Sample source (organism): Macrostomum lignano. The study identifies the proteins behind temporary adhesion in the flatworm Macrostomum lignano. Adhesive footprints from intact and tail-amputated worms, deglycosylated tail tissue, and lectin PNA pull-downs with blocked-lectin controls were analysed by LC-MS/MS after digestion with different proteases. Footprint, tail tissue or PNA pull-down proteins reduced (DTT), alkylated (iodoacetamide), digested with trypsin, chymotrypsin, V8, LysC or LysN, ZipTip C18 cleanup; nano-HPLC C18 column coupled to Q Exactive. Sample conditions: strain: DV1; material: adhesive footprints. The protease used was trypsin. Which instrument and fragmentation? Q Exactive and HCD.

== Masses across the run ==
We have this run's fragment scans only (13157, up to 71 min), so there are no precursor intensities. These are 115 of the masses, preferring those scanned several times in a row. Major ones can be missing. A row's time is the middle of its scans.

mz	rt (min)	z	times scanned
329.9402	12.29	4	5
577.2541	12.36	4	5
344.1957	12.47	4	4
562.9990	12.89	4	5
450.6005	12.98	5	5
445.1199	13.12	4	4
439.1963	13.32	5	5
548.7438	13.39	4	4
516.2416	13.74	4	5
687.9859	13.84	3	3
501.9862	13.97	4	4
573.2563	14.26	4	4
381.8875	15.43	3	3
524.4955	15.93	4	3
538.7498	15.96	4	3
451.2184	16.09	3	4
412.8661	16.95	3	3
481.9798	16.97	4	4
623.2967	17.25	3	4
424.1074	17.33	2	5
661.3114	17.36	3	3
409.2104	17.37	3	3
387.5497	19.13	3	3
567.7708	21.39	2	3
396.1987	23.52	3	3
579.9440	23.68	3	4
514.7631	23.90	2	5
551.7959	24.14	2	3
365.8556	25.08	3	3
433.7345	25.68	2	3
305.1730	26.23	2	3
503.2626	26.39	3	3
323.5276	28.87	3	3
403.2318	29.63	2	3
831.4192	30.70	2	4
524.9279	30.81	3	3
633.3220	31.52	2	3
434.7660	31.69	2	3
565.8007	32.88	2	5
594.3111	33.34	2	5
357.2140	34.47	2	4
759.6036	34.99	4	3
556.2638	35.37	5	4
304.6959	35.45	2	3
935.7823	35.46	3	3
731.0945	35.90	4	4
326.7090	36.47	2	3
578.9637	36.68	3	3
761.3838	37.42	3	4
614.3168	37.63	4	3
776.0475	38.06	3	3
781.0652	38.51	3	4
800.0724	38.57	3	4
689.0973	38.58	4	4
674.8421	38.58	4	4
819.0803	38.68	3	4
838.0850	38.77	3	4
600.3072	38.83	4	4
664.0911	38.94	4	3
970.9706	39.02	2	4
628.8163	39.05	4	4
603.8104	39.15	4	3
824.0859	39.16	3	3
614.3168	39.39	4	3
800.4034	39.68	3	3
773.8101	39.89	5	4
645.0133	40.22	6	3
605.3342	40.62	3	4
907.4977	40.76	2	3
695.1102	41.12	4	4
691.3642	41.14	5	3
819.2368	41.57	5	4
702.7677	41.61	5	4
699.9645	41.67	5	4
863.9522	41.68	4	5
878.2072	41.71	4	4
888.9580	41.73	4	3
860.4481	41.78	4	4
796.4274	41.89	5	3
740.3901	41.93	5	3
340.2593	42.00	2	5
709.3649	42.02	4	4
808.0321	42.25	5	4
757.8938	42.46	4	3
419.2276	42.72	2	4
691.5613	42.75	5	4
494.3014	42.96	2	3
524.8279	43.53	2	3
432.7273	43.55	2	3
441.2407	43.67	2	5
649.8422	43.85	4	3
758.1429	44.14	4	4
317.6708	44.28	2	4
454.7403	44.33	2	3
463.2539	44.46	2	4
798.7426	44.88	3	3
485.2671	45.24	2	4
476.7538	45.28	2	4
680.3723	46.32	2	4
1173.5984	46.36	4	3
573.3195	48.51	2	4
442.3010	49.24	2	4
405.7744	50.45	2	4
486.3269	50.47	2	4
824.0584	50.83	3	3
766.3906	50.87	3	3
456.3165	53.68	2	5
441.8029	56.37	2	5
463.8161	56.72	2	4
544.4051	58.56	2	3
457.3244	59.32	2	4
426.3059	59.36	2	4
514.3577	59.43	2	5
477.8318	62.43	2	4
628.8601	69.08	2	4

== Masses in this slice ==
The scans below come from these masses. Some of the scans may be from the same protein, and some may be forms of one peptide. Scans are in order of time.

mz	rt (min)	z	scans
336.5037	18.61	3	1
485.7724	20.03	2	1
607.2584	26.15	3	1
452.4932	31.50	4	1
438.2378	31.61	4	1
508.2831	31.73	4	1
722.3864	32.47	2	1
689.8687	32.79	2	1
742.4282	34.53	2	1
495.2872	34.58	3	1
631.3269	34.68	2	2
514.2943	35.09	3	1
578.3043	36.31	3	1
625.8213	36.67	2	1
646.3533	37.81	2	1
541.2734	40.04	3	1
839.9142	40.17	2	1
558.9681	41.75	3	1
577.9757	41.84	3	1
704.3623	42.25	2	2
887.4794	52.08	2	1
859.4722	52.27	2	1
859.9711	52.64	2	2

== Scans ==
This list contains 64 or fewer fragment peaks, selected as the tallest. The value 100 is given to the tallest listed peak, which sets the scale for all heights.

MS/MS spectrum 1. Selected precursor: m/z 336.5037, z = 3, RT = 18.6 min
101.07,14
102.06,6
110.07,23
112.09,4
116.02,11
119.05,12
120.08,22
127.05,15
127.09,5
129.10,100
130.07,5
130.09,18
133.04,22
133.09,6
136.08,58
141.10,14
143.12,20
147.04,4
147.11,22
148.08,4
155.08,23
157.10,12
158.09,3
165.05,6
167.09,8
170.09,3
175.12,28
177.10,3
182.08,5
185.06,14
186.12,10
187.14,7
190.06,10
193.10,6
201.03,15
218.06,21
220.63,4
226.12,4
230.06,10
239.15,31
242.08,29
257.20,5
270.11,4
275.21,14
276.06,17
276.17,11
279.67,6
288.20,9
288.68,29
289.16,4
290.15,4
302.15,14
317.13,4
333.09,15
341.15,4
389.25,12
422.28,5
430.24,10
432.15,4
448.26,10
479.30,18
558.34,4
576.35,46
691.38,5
First choice: VGC(cam)DPGFKK [high]
From: VWFA domain-containing protein (BOX15_Mlig011403g2, A0A267FF17)
Peak assignments:
120.08  imm F
129.10  a2
130.09  y1-NH3
133.04  imm C(cam)
147.11  y1
157.10  b2
257.20  y2-H2O
270.11  int DPG
275.21  y2
288.68  y5++
302.15  int PGF
317.13  b3
333.09  int GC(cam)D
422.28  y3
430.24  int PGFK
432.15  b4
479.30  y4
576.35  y5
691.38  y6

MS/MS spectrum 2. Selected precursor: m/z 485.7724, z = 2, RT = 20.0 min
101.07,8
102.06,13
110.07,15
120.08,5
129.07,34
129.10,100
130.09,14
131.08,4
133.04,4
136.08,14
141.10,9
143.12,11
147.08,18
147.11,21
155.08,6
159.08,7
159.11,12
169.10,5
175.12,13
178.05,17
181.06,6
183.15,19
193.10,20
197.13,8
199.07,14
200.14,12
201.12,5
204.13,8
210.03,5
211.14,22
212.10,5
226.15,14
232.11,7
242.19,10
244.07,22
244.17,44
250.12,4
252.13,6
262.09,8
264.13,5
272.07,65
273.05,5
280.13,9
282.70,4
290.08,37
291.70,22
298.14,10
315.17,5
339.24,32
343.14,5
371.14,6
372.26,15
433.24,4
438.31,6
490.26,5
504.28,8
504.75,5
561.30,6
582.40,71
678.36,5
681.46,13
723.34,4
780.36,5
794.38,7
First choice: EC(cam)VPLKPK [high]
From: VWFA domain-containing protein (BOX15_Mlig011403g2, A0A267FF17)
Peak assignments:
102.06  a1
129.10  y1-H2O
130.09  y1-NH3
133.04  imm C(cam)
147.11  y1
226.15  y2-H2O
244.17  y2
262.09  a2
272.07  b2-H2O
290.08  b2
291.70  y5++
339.24  int PLK
371.14  b3-H2O
372.26  y3
438.31  int VPLK
582.40  y5
681.46  y6

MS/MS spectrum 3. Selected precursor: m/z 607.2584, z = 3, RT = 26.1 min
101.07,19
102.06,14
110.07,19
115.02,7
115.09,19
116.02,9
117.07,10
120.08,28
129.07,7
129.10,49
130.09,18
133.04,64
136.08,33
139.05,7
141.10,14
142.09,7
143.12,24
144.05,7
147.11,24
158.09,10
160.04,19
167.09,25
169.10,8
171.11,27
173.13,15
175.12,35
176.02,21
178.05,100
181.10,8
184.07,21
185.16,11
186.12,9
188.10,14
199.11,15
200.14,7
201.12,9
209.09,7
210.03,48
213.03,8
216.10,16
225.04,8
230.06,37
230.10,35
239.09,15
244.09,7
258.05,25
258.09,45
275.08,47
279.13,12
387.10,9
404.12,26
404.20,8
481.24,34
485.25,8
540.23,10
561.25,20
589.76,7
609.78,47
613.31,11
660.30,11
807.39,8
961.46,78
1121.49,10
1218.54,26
First choice: C(cam)NEPTPC(cam)PGH(cam)QYFR [medium]
From: VWFA domain-containing protein (BOX15_Mlig011403g2, A0A267FF17), if the peptide is right
Peak assignments:
101.07  imm Q
102.06  imm E
110.07  imm H
120.08  imm F
133.04  a1
136.08  imm Y
158.09  y1-NH3
171.11  int PT-CO
175.12  y1
181.10  int PT-H2O
199.11  int PT
216.10  int NE-CO
230.10  int PC(cam)-CO
244.09  int NE
258.05  b2-NH3
258.09  int PC(cam)
275.08  b2
387.10  b3-NH3
404.12  b3
404.20  y5++
481.24  y7++
485.25  y3
561.25  y8++
609.78  y9++
613.31  y4
660.30  y10++
807.39  y5
961.46  y7
1121.49  y8
1218.54  y9

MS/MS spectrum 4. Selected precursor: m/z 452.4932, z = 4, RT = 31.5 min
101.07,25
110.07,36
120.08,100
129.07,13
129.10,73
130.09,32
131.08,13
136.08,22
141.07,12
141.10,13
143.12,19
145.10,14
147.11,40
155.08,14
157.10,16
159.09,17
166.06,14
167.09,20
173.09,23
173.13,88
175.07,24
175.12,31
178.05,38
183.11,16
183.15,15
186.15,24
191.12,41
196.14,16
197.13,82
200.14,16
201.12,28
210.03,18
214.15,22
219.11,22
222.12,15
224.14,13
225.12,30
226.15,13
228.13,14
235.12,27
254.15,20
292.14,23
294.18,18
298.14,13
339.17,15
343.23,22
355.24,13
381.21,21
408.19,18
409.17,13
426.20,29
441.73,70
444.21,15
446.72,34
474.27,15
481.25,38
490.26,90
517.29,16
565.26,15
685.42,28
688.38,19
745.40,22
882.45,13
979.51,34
First choice: QLDSIATVPHGIH(cam)SFK [low]; QLDSIATVPH(cam)GIHSFK [very low]
From: a variant or close relative of VWFA domain-containing protein (BOX15_Mlig011403g2, A0A267FF17), if the peptide is right
Peak assignments for the first candidate:
101.07  a1
110.07  imm H
120.08  imm F
129.10  y1-H2O
130.09  y1-NH3
147.11  y1
214.15  a2
224.14  b2-H2O
225.12  b2-NH3
292.14  int PHG
294.18  y2
339.17  b3-H2O
381.21  y3
426.20  b4-H2O
441.73  y7++
444.21  b4
481.25  y8-H2O++
490.26  y8++
688.38  y5
745.40  y6
882.45  y7
979.51  y8

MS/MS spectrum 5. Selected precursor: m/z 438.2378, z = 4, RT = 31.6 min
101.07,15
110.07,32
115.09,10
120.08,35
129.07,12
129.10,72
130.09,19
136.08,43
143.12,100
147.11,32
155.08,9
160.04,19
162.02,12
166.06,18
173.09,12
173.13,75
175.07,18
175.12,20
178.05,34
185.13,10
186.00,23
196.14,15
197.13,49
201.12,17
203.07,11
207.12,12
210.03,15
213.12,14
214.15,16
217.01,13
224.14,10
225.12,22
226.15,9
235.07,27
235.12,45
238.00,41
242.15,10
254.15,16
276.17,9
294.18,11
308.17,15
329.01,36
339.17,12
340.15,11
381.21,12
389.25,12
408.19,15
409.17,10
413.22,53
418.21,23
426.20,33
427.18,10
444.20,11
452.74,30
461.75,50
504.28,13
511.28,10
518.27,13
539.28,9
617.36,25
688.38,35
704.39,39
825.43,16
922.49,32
First choice: QLDSIATVPHGIHSFK [high]
From: a variant or close relative of VWFA domain-containing protein (BOX15_Mlig011403g2, A0A267FF17)
Peak assignments:
101.07  a1
110.07  imm H
120.08  imm F
129.10  y1-H2O
130.09  y1-NH3
147.11  y1
214.15  a2
224.14  b2-H2O
225.12  b2-NH3
242.15  b2
276.17  y2-H2O
294.18  y2
308.17  y8+++
339.17  b3-H2O
340.15  b3-NH3
381.21  y3
413.22  y7++
426.20  b4-H2O
427.18  b4-NH3
444.20  b4
452.74  y8-H2O++
461.75  y8++
511.28  y9++
518.27  y4
539.28  b5-H2O
688.38  y6
825.43  y7
922.49  y8

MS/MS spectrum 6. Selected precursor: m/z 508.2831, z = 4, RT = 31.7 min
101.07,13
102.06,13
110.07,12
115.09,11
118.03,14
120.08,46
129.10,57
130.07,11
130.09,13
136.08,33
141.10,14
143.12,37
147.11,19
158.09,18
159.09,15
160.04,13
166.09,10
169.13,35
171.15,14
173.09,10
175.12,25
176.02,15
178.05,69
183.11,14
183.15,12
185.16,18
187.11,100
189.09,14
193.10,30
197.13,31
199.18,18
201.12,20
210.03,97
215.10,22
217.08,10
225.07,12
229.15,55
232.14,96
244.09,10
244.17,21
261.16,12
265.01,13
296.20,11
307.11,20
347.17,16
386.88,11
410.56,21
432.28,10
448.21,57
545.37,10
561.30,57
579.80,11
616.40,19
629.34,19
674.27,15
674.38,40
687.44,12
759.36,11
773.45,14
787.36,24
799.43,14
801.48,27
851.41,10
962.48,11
First choice: AN(deam)GHRPEAKPVVVLLTDGR [fairly high]
From: VWFA domain-containing protein (BOX15_Mlig011403g2, A0A267FF17)
Peak assignments:
102.06  imm E
110.07  imm H
158.09  y1-NH3
175.12  y1
232.14  y2
244.09  b3
296.20  int PVV
347.17  y3
448.21  y4
561.30  y5
579.80  b11++
629.34  b12++
674.38  y6
773.45  y7
962.48  b9

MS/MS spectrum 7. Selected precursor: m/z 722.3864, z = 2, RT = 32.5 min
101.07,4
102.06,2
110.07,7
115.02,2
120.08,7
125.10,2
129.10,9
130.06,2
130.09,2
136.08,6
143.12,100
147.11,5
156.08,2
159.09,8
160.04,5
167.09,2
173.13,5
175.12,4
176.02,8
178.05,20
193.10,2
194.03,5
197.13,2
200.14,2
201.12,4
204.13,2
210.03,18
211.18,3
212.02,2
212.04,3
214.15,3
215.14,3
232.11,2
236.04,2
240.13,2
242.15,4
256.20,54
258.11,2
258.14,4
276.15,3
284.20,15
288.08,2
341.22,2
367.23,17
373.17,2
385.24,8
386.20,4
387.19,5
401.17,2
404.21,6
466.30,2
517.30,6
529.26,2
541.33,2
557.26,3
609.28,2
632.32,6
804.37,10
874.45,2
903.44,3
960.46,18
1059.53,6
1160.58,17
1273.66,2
First choice: (cam)-IITVGVGDDIQEK [fairly high]
From: a variant or close relative of VWFA domain-containing protein (BOX15_Mlig011403g2, A0A267FF17)
Peak assignments:
101.07  imm Q
102.06  imm E
129.10  y1-H2O
130.09  y1-NH3
143.12  a1
147.11  y1
173.13  int TV-CO
197.13  int IT-H2O
201.12  int TV
214.15  int IQ-CO
215.14  int IT
242.15  int IQ
256.20  a2
258.11  int QE
258.14  y2-H2O
276.15  y2
284.20  b2
288.08  int GDD
367.23  b3-H2O
385.24  b3
386.20  y3-H2O
387.19  y3-NH3
401.17  int GDDI
404.21  y3
466.30  b4-H2O
517.30  y4
541.33  b5
632.32  y5
804.37  y7
903.44  y8
960.46  y9
1059.53  y10
1160.58  y11
1273.66  y12

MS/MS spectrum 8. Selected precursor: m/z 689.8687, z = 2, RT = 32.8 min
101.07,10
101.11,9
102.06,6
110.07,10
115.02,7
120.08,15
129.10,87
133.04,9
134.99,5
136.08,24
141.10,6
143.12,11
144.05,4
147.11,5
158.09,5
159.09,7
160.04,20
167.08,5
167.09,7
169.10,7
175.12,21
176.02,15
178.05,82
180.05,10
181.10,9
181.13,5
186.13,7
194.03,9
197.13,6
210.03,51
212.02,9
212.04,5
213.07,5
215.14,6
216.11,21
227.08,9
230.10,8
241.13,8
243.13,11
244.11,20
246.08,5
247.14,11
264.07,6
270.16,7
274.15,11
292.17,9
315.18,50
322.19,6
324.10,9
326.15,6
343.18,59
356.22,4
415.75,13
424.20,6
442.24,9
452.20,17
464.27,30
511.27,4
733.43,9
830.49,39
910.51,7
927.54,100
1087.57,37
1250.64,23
First choice: KYC(cam)PPGQILFR [high]
From: VWFA domain-containing protein (BOX15_Mlig011403g2, A0A267FF17)
Peak assignments:
101.07  imm Q
101.11  a1
120.08  imm F
133.04  imm C(cam)
136.08  imm Y
158.09  y1-NH3
175.12  y1
274.15  b2-H2O
292.17  b2
322.19  y2
415.75  y7++
424.20  a3
452.20  b3
464.27  y8++
733.43  y6
830.49  y7
910.51  y8-NH3
927.54  y8
1087.57  y9
1250.64  y10

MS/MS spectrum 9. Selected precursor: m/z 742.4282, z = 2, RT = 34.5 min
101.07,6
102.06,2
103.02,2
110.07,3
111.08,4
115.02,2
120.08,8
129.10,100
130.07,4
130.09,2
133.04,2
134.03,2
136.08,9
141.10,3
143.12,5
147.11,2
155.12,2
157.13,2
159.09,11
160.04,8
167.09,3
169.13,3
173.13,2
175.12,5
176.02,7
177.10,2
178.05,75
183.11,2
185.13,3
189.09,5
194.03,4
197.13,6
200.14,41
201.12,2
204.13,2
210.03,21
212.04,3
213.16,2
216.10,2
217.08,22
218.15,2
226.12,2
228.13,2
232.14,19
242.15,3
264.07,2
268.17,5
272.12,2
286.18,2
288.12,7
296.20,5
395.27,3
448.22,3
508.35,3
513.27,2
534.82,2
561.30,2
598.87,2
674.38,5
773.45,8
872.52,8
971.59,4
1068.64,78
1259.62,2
First choice: SEAKPVVVLLTDGR [high]
From: a variant or close relative of VWFA domain-containing protein (BOX15_Mlig011403g2, A0A267FF17)
Peak assignments:
102.06  imm E
175.12  y1
189.09  a2
217.08  b2
232.14  y2
288.12  b3
296.20  int PVV
395.27  int PVVV
448.22  y4
508.35  int PVVVL
513.27  b5
534.82  y10++
561.30  y5
598.87  y11++
674.38  y6
773.45  y7
872.52  y8
971.59  y9
1068.64  y10

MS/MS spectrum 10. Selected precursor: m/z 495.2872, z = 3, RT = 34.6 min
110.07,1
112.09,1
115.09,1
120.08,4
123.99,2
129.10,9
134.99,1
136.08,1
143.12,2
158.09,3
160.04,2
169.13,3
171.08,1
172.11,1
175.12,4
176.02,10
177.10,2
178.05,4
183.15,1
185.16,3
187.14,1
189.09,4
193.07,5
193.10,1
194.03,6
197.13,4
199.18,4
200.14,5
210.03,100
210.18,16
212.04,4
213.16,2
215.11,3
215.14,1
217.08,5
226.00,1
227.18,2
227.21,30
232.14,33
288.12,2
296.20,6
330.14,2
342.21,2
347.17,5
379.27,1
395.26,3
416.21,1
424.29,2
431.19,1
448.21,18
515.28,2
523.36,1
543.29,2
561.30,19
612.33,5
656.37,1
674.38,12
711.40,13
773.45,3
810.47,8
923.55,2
The same neutral mass as scan 9, at another charge and at about the same time. Recurring here: scan 9's b2, b3, y1, y2, y4, y5, y6 and y7.
First choice: SEAKPVVVLLTDGR [high]
From: a variant or close relative of VWFA domain-containing protein (BOX15_Mlig011403g2, A0A267FF17)
Peak assignments:
112.09  imm R-NH3
158.09  y1-NH3
175.12  y1
189.09  a2
215.11  y2-NH3
217.08  b2
232.14  y2
288.12  b3
296.20  int PVV
330.14  y3-NH3
347.17  y3
395.26  int PVVV
416.21  b4
424.29  int KPVV
431.19  y4-NH3
448.21  y4
543.29  y5-H2O
561.30  y5
612.33  b6
656.37  y6-H2O
674.38  y6
711.40  b7
773.45  y7
810.47  b8
923.55  b9

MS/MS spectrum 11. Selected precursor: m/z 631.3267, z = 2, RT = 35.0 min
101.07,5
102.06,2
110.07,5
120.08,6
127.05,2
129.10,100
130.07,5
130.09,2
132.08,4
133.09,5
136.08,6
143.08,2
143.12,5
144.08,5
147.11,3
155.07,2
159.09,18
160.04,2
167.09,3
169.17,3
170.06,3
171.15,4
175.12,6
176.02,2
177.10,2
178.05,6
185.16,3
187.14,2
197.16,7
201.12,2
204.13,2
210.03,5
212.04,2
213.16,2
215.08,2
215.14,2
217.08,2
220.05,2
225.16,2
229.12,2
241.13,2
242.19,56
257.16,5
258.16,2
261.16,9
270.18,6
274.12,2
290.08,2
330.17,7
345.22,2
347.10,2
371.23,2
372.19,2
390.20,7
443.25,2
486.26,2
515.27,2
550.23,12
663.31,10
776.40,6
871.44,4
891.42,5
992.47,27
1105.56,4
First choice: (cam)-VITDILC(cam)EGGK [fairly high]
From: VWFA domain-containing protein (BOX15_Mlig011403g2, A0A267FF17)
Peak assignments:
102.06  imm E
129.10  a1
130.09  y1-NH3
147.11  y1
187.14  int IT-CO
201.12  int DI-CO
204.13  y2
215.14  int IT
217.08  int TD
229.12  int DI
242.19  a2
261.16  y3
270.18  b2
274.12  int LC(cam)
290.08  int C(cam)E
330.17  int ITD
347.10  int C(cam)EG
371.23  b3
372.19  y4-H2O
390.20  y4
443.25  int ITDI
486.26  b4
550.23  y5
663.31  y6
776.40  y7
891.42  y8
992.47  y9
1105.56  y10

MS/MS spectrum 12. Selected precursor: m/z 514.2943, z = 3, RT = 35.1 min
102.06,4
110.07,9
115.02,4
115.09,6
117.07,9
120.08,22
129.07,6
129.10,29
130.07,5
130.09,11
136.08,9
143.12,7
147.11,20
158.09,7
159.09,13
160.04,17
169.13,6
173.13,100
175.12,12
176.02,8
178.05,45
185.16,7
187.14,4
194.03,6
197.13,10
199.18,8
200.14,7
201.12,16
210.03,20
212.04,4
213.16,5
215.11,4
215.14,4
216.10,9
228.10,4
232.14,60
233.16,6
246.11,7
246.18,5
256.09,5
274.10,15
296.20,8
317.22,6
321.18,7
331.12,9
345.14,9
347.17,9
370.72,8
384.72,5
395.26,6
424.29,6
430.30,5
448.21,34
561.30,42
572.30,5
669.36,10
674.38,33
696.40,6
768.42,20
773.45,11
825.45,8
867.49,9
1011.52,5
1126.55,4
Relative to scan 9, the neutral mass is about 57.02 Da heavier. Shared peaks include scan 9's y1, y2, y4, y5, y6 and y7. Moved by the same mass: that scan's b2 to 274.10, b3 to 345.14.
First choice: (cam)-SEAKPVVVLLTDGR [medium]; SE(cam)AKPVVVLLTDGR [very low]
From: a variant or close relative of VWFA domain-containing protein (BOX15_Mlig011403g2, A0A267FF17), if the peptide is right
Peak assignments for the first candidate:
102.06  imm E
117.07  a1
158.09  y1-NH3
175.12  y1
215.11  y2-NH3
216.10  y4-NH3++
232.14  y2
246.11  a2
256.09  b2-H2O
274.10  b2
296.20  int PVV
345.14  b3
347.17  y3
384.72  b7++
395.26  int PVVV
424.29  int KPVV
448.21  y4
561.30  y5
669.36  b6
674.38  y6
768.42  b7
773.45  y7
867.49  b8

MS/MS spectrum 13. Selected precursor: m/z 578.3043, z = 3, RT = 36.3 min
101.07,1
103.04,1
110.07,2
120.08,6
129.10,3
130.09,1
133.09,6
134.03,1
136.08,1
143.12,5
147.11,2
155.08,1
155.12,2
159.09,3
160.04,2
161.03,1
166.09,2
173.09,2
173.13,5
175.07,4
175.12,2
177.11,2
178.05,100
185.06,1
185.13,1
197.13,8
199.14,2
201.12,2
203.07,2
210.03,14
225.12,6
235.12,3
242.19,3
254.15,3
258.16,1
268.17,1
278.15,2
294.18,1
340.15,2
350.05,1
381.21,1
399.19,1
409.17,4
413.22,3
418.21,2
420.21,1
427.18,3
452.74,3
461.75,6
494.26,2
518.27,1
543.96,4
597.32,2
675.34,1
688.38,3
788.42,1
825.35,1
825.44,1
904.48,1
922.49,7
Against scan 5, this peptide measures about 17.03 Da lighter. The peaks in common include scan 5's y2, y3, y4, y6, y7, y7++, y8 and y8++. Moved by the same mass: scan 5's b2 to 225.12, b4 to 427.18.
First choice: (pyro)-QLDSIATVPHGIHSFK [high]
From: a variant or close relative of VWFA domain-containing protein (BOX15_Mlig011403g2, A0A267FF17)
Peak assignments:
101.07  imm Q
110.07  imm H
120.08  imm F
129.10  y1-H2O
130.09  y1-NH3
147.11  y1
197.13  a2
225.12  b2
294.18  y2
340.15  b3
381.21  y3
399.19  a4
409.17  b4-H2O
413.22  y7++
427.18  b4
452.74  y8-H2O++
461.75  y8++
518.27  y4
597.32  y11++
688.38  y6
825.44  y7
904.48  y8-H2O
922.49  y8

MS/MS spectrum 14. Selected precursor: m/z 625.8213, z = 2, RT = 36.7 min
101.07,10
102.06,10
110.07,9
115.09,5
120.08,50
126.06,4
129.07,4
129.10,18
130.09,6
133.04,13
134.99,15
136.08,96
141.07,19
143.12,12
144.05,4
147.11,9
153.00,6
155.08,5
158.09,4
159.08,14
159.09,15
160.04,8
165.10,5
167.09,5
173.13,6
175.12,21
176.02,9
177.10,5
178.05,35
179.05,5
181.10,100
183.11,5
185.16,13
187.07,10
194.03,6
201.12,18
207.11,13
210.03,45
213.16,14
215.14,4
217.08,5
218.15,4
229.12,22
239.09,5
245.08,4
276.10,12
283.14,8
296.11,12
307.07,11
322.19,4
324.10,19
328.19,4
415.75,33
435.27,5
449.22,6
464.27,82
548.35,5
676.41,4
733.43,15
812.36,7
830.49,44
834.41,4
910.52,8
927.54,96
Relative to scan 8, this peptide measures about 128.09 Da lighter. Recurring here: scan 8's y1, y2, y6, y7, y7++, y8 and y8++. Shifted by that mass: that scan's b3 to 324.10 (b2 here).
First choice: YC(cam)PPGQILFR [high]
From: VWFA domain-containing protein (BOX15_Mlig011403g2, A0A267FF17)
Peak assignments:
101.07  imm Q
120.08  imm F
133.04  imm C(cam)
136.08  imm Y
155.08  int PG
158.09  y1-NH3
175.12  y1
283.14  int PGQ
296.11  a2
322.19  y2
324.10  b2
415.75  y7++
435.27  y3
464.27  y8++
548.35  y4
676.41  y5
733.43  y6
830.49  y7
910.52  y8-NH3
927.54  y8

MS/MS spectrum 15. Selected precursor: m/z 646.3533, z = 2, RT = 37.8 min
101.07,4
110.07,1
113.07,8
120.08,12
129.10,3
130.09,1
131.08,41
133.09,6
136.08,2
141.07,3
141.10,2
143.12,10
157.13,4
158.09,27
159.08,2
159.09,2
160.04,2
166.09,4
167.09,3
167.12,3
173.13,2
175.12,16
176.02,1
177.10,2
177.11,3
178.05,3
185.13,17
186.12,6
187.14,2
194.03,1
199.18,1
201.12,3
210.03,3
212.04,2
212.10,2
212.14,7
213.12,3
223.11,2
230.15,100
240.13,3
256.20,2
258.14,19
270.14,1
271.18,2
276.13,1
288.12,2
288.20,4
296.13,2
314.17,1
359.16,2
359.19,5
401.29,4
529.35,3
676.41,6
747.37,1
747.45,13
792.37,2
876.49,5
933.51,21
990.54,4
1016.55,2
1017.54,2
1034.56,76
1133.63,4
First choice: (cam)-TVTGEAFQLIR [medium]
From: VWFA domain-containing protein (BOX15_Mlig011403g2, A0A267FF17), if the peptide is right
Peak assignments:
101.07  imm Q
120.08  imm F
131.08  a1
158.09  y1-NH3
159.08  b1
173.13  int VT-CO
175.12  y1
201.12  int VT
230.15  a2
240.13  b2-H2O
258.14  b2
271.18  y2-NH3
276.13  int FQ
288.12  int TGE
288.20  y2
359.16  int TGEA
359.19  b3
401.29  y3
529.35  y4
676.41  y5
747.45  y6
876.49  y7
933.51  y8
1016.55  y9-H2O
1017.54  y9-NH3
1034.56  y9
1133.63  y10

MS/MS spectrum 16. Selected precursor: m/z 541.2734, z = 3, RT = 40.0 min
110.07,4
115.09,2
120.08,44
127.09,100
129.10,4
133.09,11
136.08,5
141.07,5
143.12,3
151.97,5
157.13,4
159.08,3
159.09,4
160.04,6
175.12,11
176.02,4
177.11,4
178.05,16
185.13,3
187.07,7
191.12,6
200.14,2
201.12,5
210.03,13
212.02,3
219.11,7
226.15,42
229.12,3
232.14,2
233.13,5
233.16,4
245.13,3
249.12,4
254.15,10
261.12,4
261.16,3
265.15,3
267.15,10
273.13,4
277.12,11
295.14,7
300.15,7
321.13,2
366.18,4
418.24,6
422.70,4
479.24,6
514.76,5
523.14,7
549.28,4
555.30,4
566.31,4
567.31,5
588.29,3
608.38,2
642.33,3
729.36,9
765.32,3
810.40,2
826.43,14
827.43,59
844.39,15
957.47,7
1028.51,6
First choice: ADIFFALDSSHSVGR [fairly high]
From: VWFA domain-containing protein (BOX15_Mlig011403g2, A0A267FF17)
Peak assignments:
110.07  imm H
120.08  imm F
159.08  a2
175.12  y1
187.07  b2
232.14  y2
300.15  b3
366.18  int FFA
418.24  y4
422.70  y8++
479.24  y9++
514.76  y10++
555.30  y5
588.29  y11++
642.33  y6
729.36  y7
844.39  y8
957.47  y9
1028.51  y10

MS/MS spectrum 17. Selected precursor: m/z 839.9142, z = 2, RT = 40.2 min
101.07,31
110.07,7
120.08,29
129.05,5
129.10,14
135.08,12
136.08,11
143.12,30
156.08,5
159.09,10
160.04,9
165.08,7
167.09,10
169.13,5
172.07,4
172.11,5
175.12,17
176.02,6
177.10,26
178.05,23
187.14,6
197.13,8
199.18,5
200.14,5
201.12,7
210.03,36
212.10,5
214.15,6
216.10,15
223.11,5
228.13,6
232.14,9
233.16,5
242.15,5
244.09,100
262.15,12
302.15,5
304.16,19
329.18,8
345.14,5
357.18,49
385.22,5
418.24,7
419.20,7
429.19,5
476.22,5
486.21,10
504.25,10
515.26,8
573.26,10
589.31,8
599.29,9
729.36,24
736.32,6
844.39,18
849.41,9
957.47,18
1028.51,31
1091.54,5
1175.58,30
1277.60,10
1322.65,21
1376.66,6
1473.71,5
Compared with scan 16, the neutral mass is about 57.02 Da heavier. Recurring here: scan 16's y1, y2, y4, y7, y8, y9 and y10. Moved by the same mass: that scan's b2 to 244.09, b3 to 357.18.
First choice: (cam)-ADIFFALDSSHSVGR [medium]
From: VWFA domain-containing protein (BOX15_Mlig011403g2, A0A267FF17), if the peptide is right
Peak assignments:
101.07  a1
110.07  imm H
120.08  imm F
175.12  y1
216.10  a2
232.14  y2
244.09  b2
329.18  a3
357.18  b3
418.24  y4
504.25  b4
729.36  y7
844.39  y8
957.47  y9
1028.51  y10
1175.58  y11
1322.65  y12

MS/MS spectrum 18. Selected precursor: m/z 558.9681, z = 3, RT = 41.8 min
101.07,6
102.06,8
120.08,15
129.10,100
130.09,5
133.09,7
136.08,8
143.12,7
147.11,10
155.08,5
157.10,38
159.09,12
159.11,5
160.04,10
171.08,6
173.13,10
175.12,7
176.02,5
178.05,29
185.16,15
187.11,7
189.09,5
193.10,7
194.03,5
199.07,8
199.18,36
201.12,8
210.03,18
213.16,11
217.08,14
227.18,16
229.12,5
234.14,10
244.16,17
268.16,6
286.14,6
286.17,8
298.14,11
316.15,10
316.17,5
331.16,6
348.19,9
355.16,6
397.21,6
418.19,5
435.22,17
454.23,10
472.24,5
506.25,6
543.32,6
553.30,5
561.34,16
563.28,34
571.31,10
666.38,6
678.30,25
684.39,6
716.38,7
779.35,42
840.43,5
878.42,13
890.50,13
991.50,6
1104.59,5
First choice: GVESVVILVTDGASNSK [high]
From: a variant or close relative of VWFA domain-containing protein (BOX15_Mlig011403g2, A0A267FF17)
Peak assignments:
102.06  imm E
129.10  a2
130.09  y1-NH3
147.11  y1
157.10  b2
159.11  int SV-CO
173.13  int VT-CO
185.16  int VI-CO
187.11  int SV
189.09  int ES-CO
199.07  int ES-H2O
199.18  int IL-CO
201.12  int VT
213.16  int VI
217.08  int ES
227.18  int IL
229.12  int VE
234.14  y2
268.16  int SVV-H2O
286.14  b3
286.17  int SVV
298.14  int VES-H2O
316.15  int VES
331.16  y3-NH3
348.19  y3
355.16  b4-H2O
418.19  y4-NH3
435.22  y4
454.23  b5-H2O
506.25  y5
553.30  parent-NH3+++
563.28  y6
571.31  b6
666.38  b7-H2O
678.30  y7
684.39  b7
779.35  y8
878.42  y9
991.50  y10
1104.59  y11

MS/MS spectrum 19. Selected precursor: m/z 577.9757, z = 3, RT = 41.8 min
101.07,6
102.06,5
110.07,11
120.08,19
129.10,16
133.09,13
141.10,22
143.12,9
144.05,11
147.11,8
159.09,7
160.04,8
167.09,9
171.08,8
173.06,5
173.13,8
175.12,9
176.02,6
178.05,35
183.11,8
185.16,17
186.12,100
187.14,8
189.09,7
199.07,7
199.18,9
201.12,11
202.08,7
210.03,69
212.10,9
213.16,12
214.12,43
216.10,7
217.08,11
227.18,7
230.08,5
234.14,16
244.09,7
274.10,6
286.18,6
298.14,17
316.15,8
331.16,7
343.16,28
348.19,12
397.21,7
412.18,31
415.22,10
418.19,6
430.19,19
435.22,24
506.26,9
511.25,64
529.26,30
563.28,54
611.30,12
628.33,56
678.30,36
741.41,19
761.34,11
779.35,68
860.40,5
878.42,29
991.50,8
Compared with scan 18, the neutral mass is about 57.02 Da heavier. The peaks in common include scan 18's y3, y4, y5, y6, y7, y8, y9 and y10. Moved by the same mass: that scan's b2 to 214.12, b3 to 343.16, b6 to 628.33, b7 to 741.41.
First choice: (cam)-GVESVVILVTDGASNSK [medium]
From: a variant or close relative of VWFA domain-containing protein (BOX15_Mlig011403g2, A0A267FF17), if the peptide is right
Peak assignments:
102.06  imm E
129.10  y1-H2O
147.11  y1
173.06  int DG
173.13  int VT-CO
183.11  int VT-H2O
185.16  int VI-CO
186.12  a2
189.09  int ES-CO
199.07  int ES-H2O
199.18  int IL-CO
201.12  int VT
202.08  int SN
213.16  int VI
214.12  b2
216.10  int GAS
217.08  int ES
227.18  int IL
234.14  y2
244.09  int DGA
274.10  int TDG
286.18  int SVV
298.14  int VES-H2O
316.15  int VES
331.16  y3-NH3
343.16  b3
348.19  y3
412.18  b4-H2O
415.22  int VESV
418.19  y4-NH3
430.19  b4
435.22  y4
506.26  y5
511.25  b5-H2O
529.26  b5
563.28  y6
628.33  b6
678.30  y7
741.41  b7
761.34  y8-H2O
779.35  y8
860.40  y9-H2O
878.42  y9
991.50  y10

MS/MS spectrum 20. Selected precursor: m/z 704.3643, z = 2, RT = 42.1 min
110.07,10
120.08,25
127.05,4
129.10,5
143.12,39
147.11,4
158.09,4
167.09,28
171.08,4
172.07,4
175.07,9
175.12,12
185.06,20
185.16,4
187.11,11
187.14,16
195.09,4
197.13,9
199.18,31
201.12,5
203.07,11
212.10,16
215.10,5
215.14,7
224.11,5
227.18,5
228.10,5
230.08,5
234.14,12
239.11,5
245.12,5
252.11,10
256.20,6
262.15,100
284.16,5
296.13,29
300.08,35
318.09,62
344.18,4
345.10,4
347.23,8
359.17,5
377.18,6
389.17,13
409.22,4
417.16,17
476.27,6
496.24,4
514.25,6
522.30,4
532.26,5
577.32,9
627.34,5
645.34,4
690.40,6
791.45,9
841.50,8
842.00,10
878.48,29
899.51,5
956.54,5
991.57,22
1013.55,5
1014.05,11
First choice: DSDVLSTLTEISK [high]
From: VWFA domain-containing protein (BOX15_Mlig011403g2, A0A267FF17)
Peak assignments:
129.10  y1-H2O
147.11  y1
175.07  a2
185.06  b2-H2O
203.07  b2
234.14  y2
300.08  b3-H2O
318.09  b3
344.18  int LTE
347.23  y3
389.17  a4
417.16  b4
476.27  y4
577.32  y5
690.40  y6
791.45  y7
878.48  y8
991.57  y9

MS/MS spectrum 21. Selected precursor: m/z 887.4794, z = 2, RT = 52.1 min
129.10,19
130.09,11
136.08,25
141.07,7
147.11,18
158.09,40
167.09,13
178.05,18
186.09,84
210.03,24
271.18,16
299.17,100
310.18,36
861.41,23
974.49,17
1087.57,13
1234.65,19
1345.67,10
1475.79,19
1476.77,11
First choice: NAILQFLLH(cam)DLEYK [low]; NAILQFLLHDLE(cam)YK [very low]; NAILQFLLHD(cam)LEYK [very low]
From: a variant or close relative of VWFA domain-containing protein (BOX15_Mlig011403g2, A0A267FF17), if the peptide is right
Peak assignments for the first candidate:
129.10  y1-H2O
130.09  y1-NH3
136.08  imm Y
147.11  y1
158.09  a2
186.09  b2
271.18  a3
299.17  b3
310.18  y2
861.41  y6
974.49  y7
1087.57  y8
1234.65  y9
1345.67  y10-NH3
1475.79  y11

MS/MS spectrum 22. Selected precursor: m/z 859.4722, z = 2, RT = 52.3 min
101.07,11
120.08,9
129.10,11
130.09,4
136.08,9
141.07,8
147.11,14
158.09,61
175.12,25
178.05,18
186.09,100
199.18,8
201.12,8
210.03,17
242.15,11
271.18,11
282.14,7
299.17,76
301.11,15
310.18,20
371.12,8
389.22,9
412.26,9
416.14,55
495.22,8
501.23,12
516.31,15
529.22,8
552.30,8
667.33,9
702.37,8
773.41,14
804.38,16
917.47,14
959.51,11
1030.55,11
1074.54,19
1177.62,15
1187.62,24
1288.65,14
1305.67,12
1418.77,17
First choice: NAILQFLLHDLEYK at M+1 [high]
From: a variant or close relative of VWFA domain-containing protein (BOX15_Mlig011403g2, A0A267FF17)
Peak assignments:
101.07  imm Q
120.08  imm F
129.10  y1-H2O
130.09  y1-NH3
136.08  imm Y
147.11  y1
158.09  a2
186.09  b2
242.15  int LQ
271.18  a3
282.14  b3-NH3
299.17  b3
310.18  y2
389.22  int LQF
412.26  b4
495.22  int HDLE
552.30  y4
667.33  y5
804.38  y6
917.47  y7
1030.55  y8
1177.62  y9
1288.65  y10-NH3
1305.67  y10
1418.77  y11

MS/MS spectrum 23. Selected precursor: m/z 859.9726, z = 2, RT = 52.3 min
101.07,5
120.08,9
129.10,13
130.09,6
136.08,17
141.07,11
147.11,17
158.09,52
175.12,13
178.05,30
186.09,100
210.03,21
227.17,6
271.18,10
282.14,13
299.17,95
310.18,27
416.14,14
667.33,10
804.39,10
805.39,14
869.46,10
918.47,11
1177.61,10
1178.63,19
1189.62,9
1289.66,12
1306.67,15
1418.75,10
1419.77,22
First choice: NAILQFLLHDLEYK at M+2 [high]
From: a variant or close relative of VWFA domain-containing protein (BOX15_Mlig011403g2, A0A267FF17)
Peak assignments:
101.07  imm Q
120.08  imm F
129.10  y1-H2O
130.09  y1-NH3
136.08  imm Y
147.11  y1
158.09  a2
186.09  b2
227.17  int IL
271.18  a3
282.14  b3-NH3
299.17  b3
310.18  y2
667.33  y5
804.39  y6
805.39  y6 13C
1177.61  y9
1178.63  y9 13C
1418.75  y11
1419.77  y11 13C

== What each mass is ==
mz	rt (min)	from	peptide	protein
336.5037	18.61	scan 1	VGC(cam)DPGFKK	VWFA domain-containing protein (A0A267FF17)
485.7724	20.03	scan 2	EC(cam)VPLKPK	VWFA domain-containing protein (A0A267FF17)
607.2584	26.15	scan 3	C(cam)NEPTPC(cam)PGH(cam)QYFR (uncertain)	VWFA domain-containing protein (A0A267FF17), if the peptide is right
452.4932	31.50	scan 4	QLDSIATVPHGIH(cam)SFK (uncertain)	a variant or close relative of VWFA domain-containing protein (A0A267FF17), if the peptide is right
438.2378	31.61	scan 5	QLDSIATVPHGIHSFK	a variant or close relative of VWFA domain-containing protein (A0A267FF17)
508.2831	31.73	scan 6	AN(deam)GHRPEAKPVVVLLTDGR	VWFA domain-containing protein (A0A267FF17)
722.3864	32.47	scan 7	(cam)-IITVGVGDDIQEK	a variant or close relative of VWFA domain-containing protein (A0A267FF17)
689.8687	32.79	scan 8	KYC(cam)PPGQILFR	VWFA domain-containing protein (A0A267FF17)
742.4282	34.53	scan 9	SEAKPVVVLLTDGR	a variant or close relative of VWFA domain-containing protein (A0A267FF17)
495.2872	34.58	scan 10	SEAKPVVVLLTDGR	a variant or close relative of VWFA domain-containing protein (A0A267FF17)
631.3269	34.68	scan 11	(cam)-VITDILC(cam)EGGK	VWFA domain-containing protein (A0A267FF17)
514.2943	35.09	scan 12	(cam)-SEAKPVVVLLTDGR (uncertain)	a variant or close relative of VWFA domain-containing protein (A0A267FF17), if the peptide is right
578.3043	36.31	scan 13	(pyro)-QLDSIATVPHGIHSFK	a variant or close relative of VWFA domain-containing protein (A0A267FF17)
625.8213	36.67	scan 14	YC(cam)PPGQILFR	VWFA domain-containing protein (A0A267FF17)
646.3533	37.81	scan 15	(cam)-TVTGEAFQLIR (uncertain)	VWFA domain-containing protein (A0A267FF17), if the peptide is right
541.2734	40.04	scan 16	ADIFFALDSSHSVGR	VWFA domain-containing protein (A0A267FF17)
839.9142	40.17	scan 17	(cam)-ADIFFALDSSHSVGR (uncertain)	VWFA domain-containing protein (A0A267FF17), if the peptide is right
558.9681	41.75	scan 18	GVESVVILVTDGASNSK	a variant or close relative of VWFA domain-containing protein (A0A267FF17)
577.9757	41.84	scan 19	(cam)-GVESVVILVTDGASNSK (uncertain)	a variant or close relative of VWFA domain-containing protein (A0A267FF17), if the peptide is right
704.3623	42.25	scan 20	DSDVLSTLTEISK	VWFA domain-containing protein (A0A267FF17)
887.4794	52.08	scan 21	NAILQFLLH(cam)DLEYK (uncertain)	a variant or close relative of VWFA domain-containing protein (A0A267FF17), if the peptide is right
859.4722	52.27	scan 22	NAILQFLLHDLEYK at M+1	a variant or close relative of VWFA domain-containing protein (A0A267FF17)
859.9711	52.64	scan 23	NAILQFLLHDLEYK at M+2	a variant or close relative of VWFA domain-containing protein (A0A267FF17)

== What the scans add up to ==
- Scans 1, 2, 5, 6, 7, 8, 9, 10, 11, 13, 14, 16, 18, 20, 22 and 23: 13 peptides of VWFA domain-containing protein (BOX15_Mlig011403g2, A0A267FF17) or of its close relatives. Scans 3, 4, 12, 15, 17, 19 and 21 may belong here too.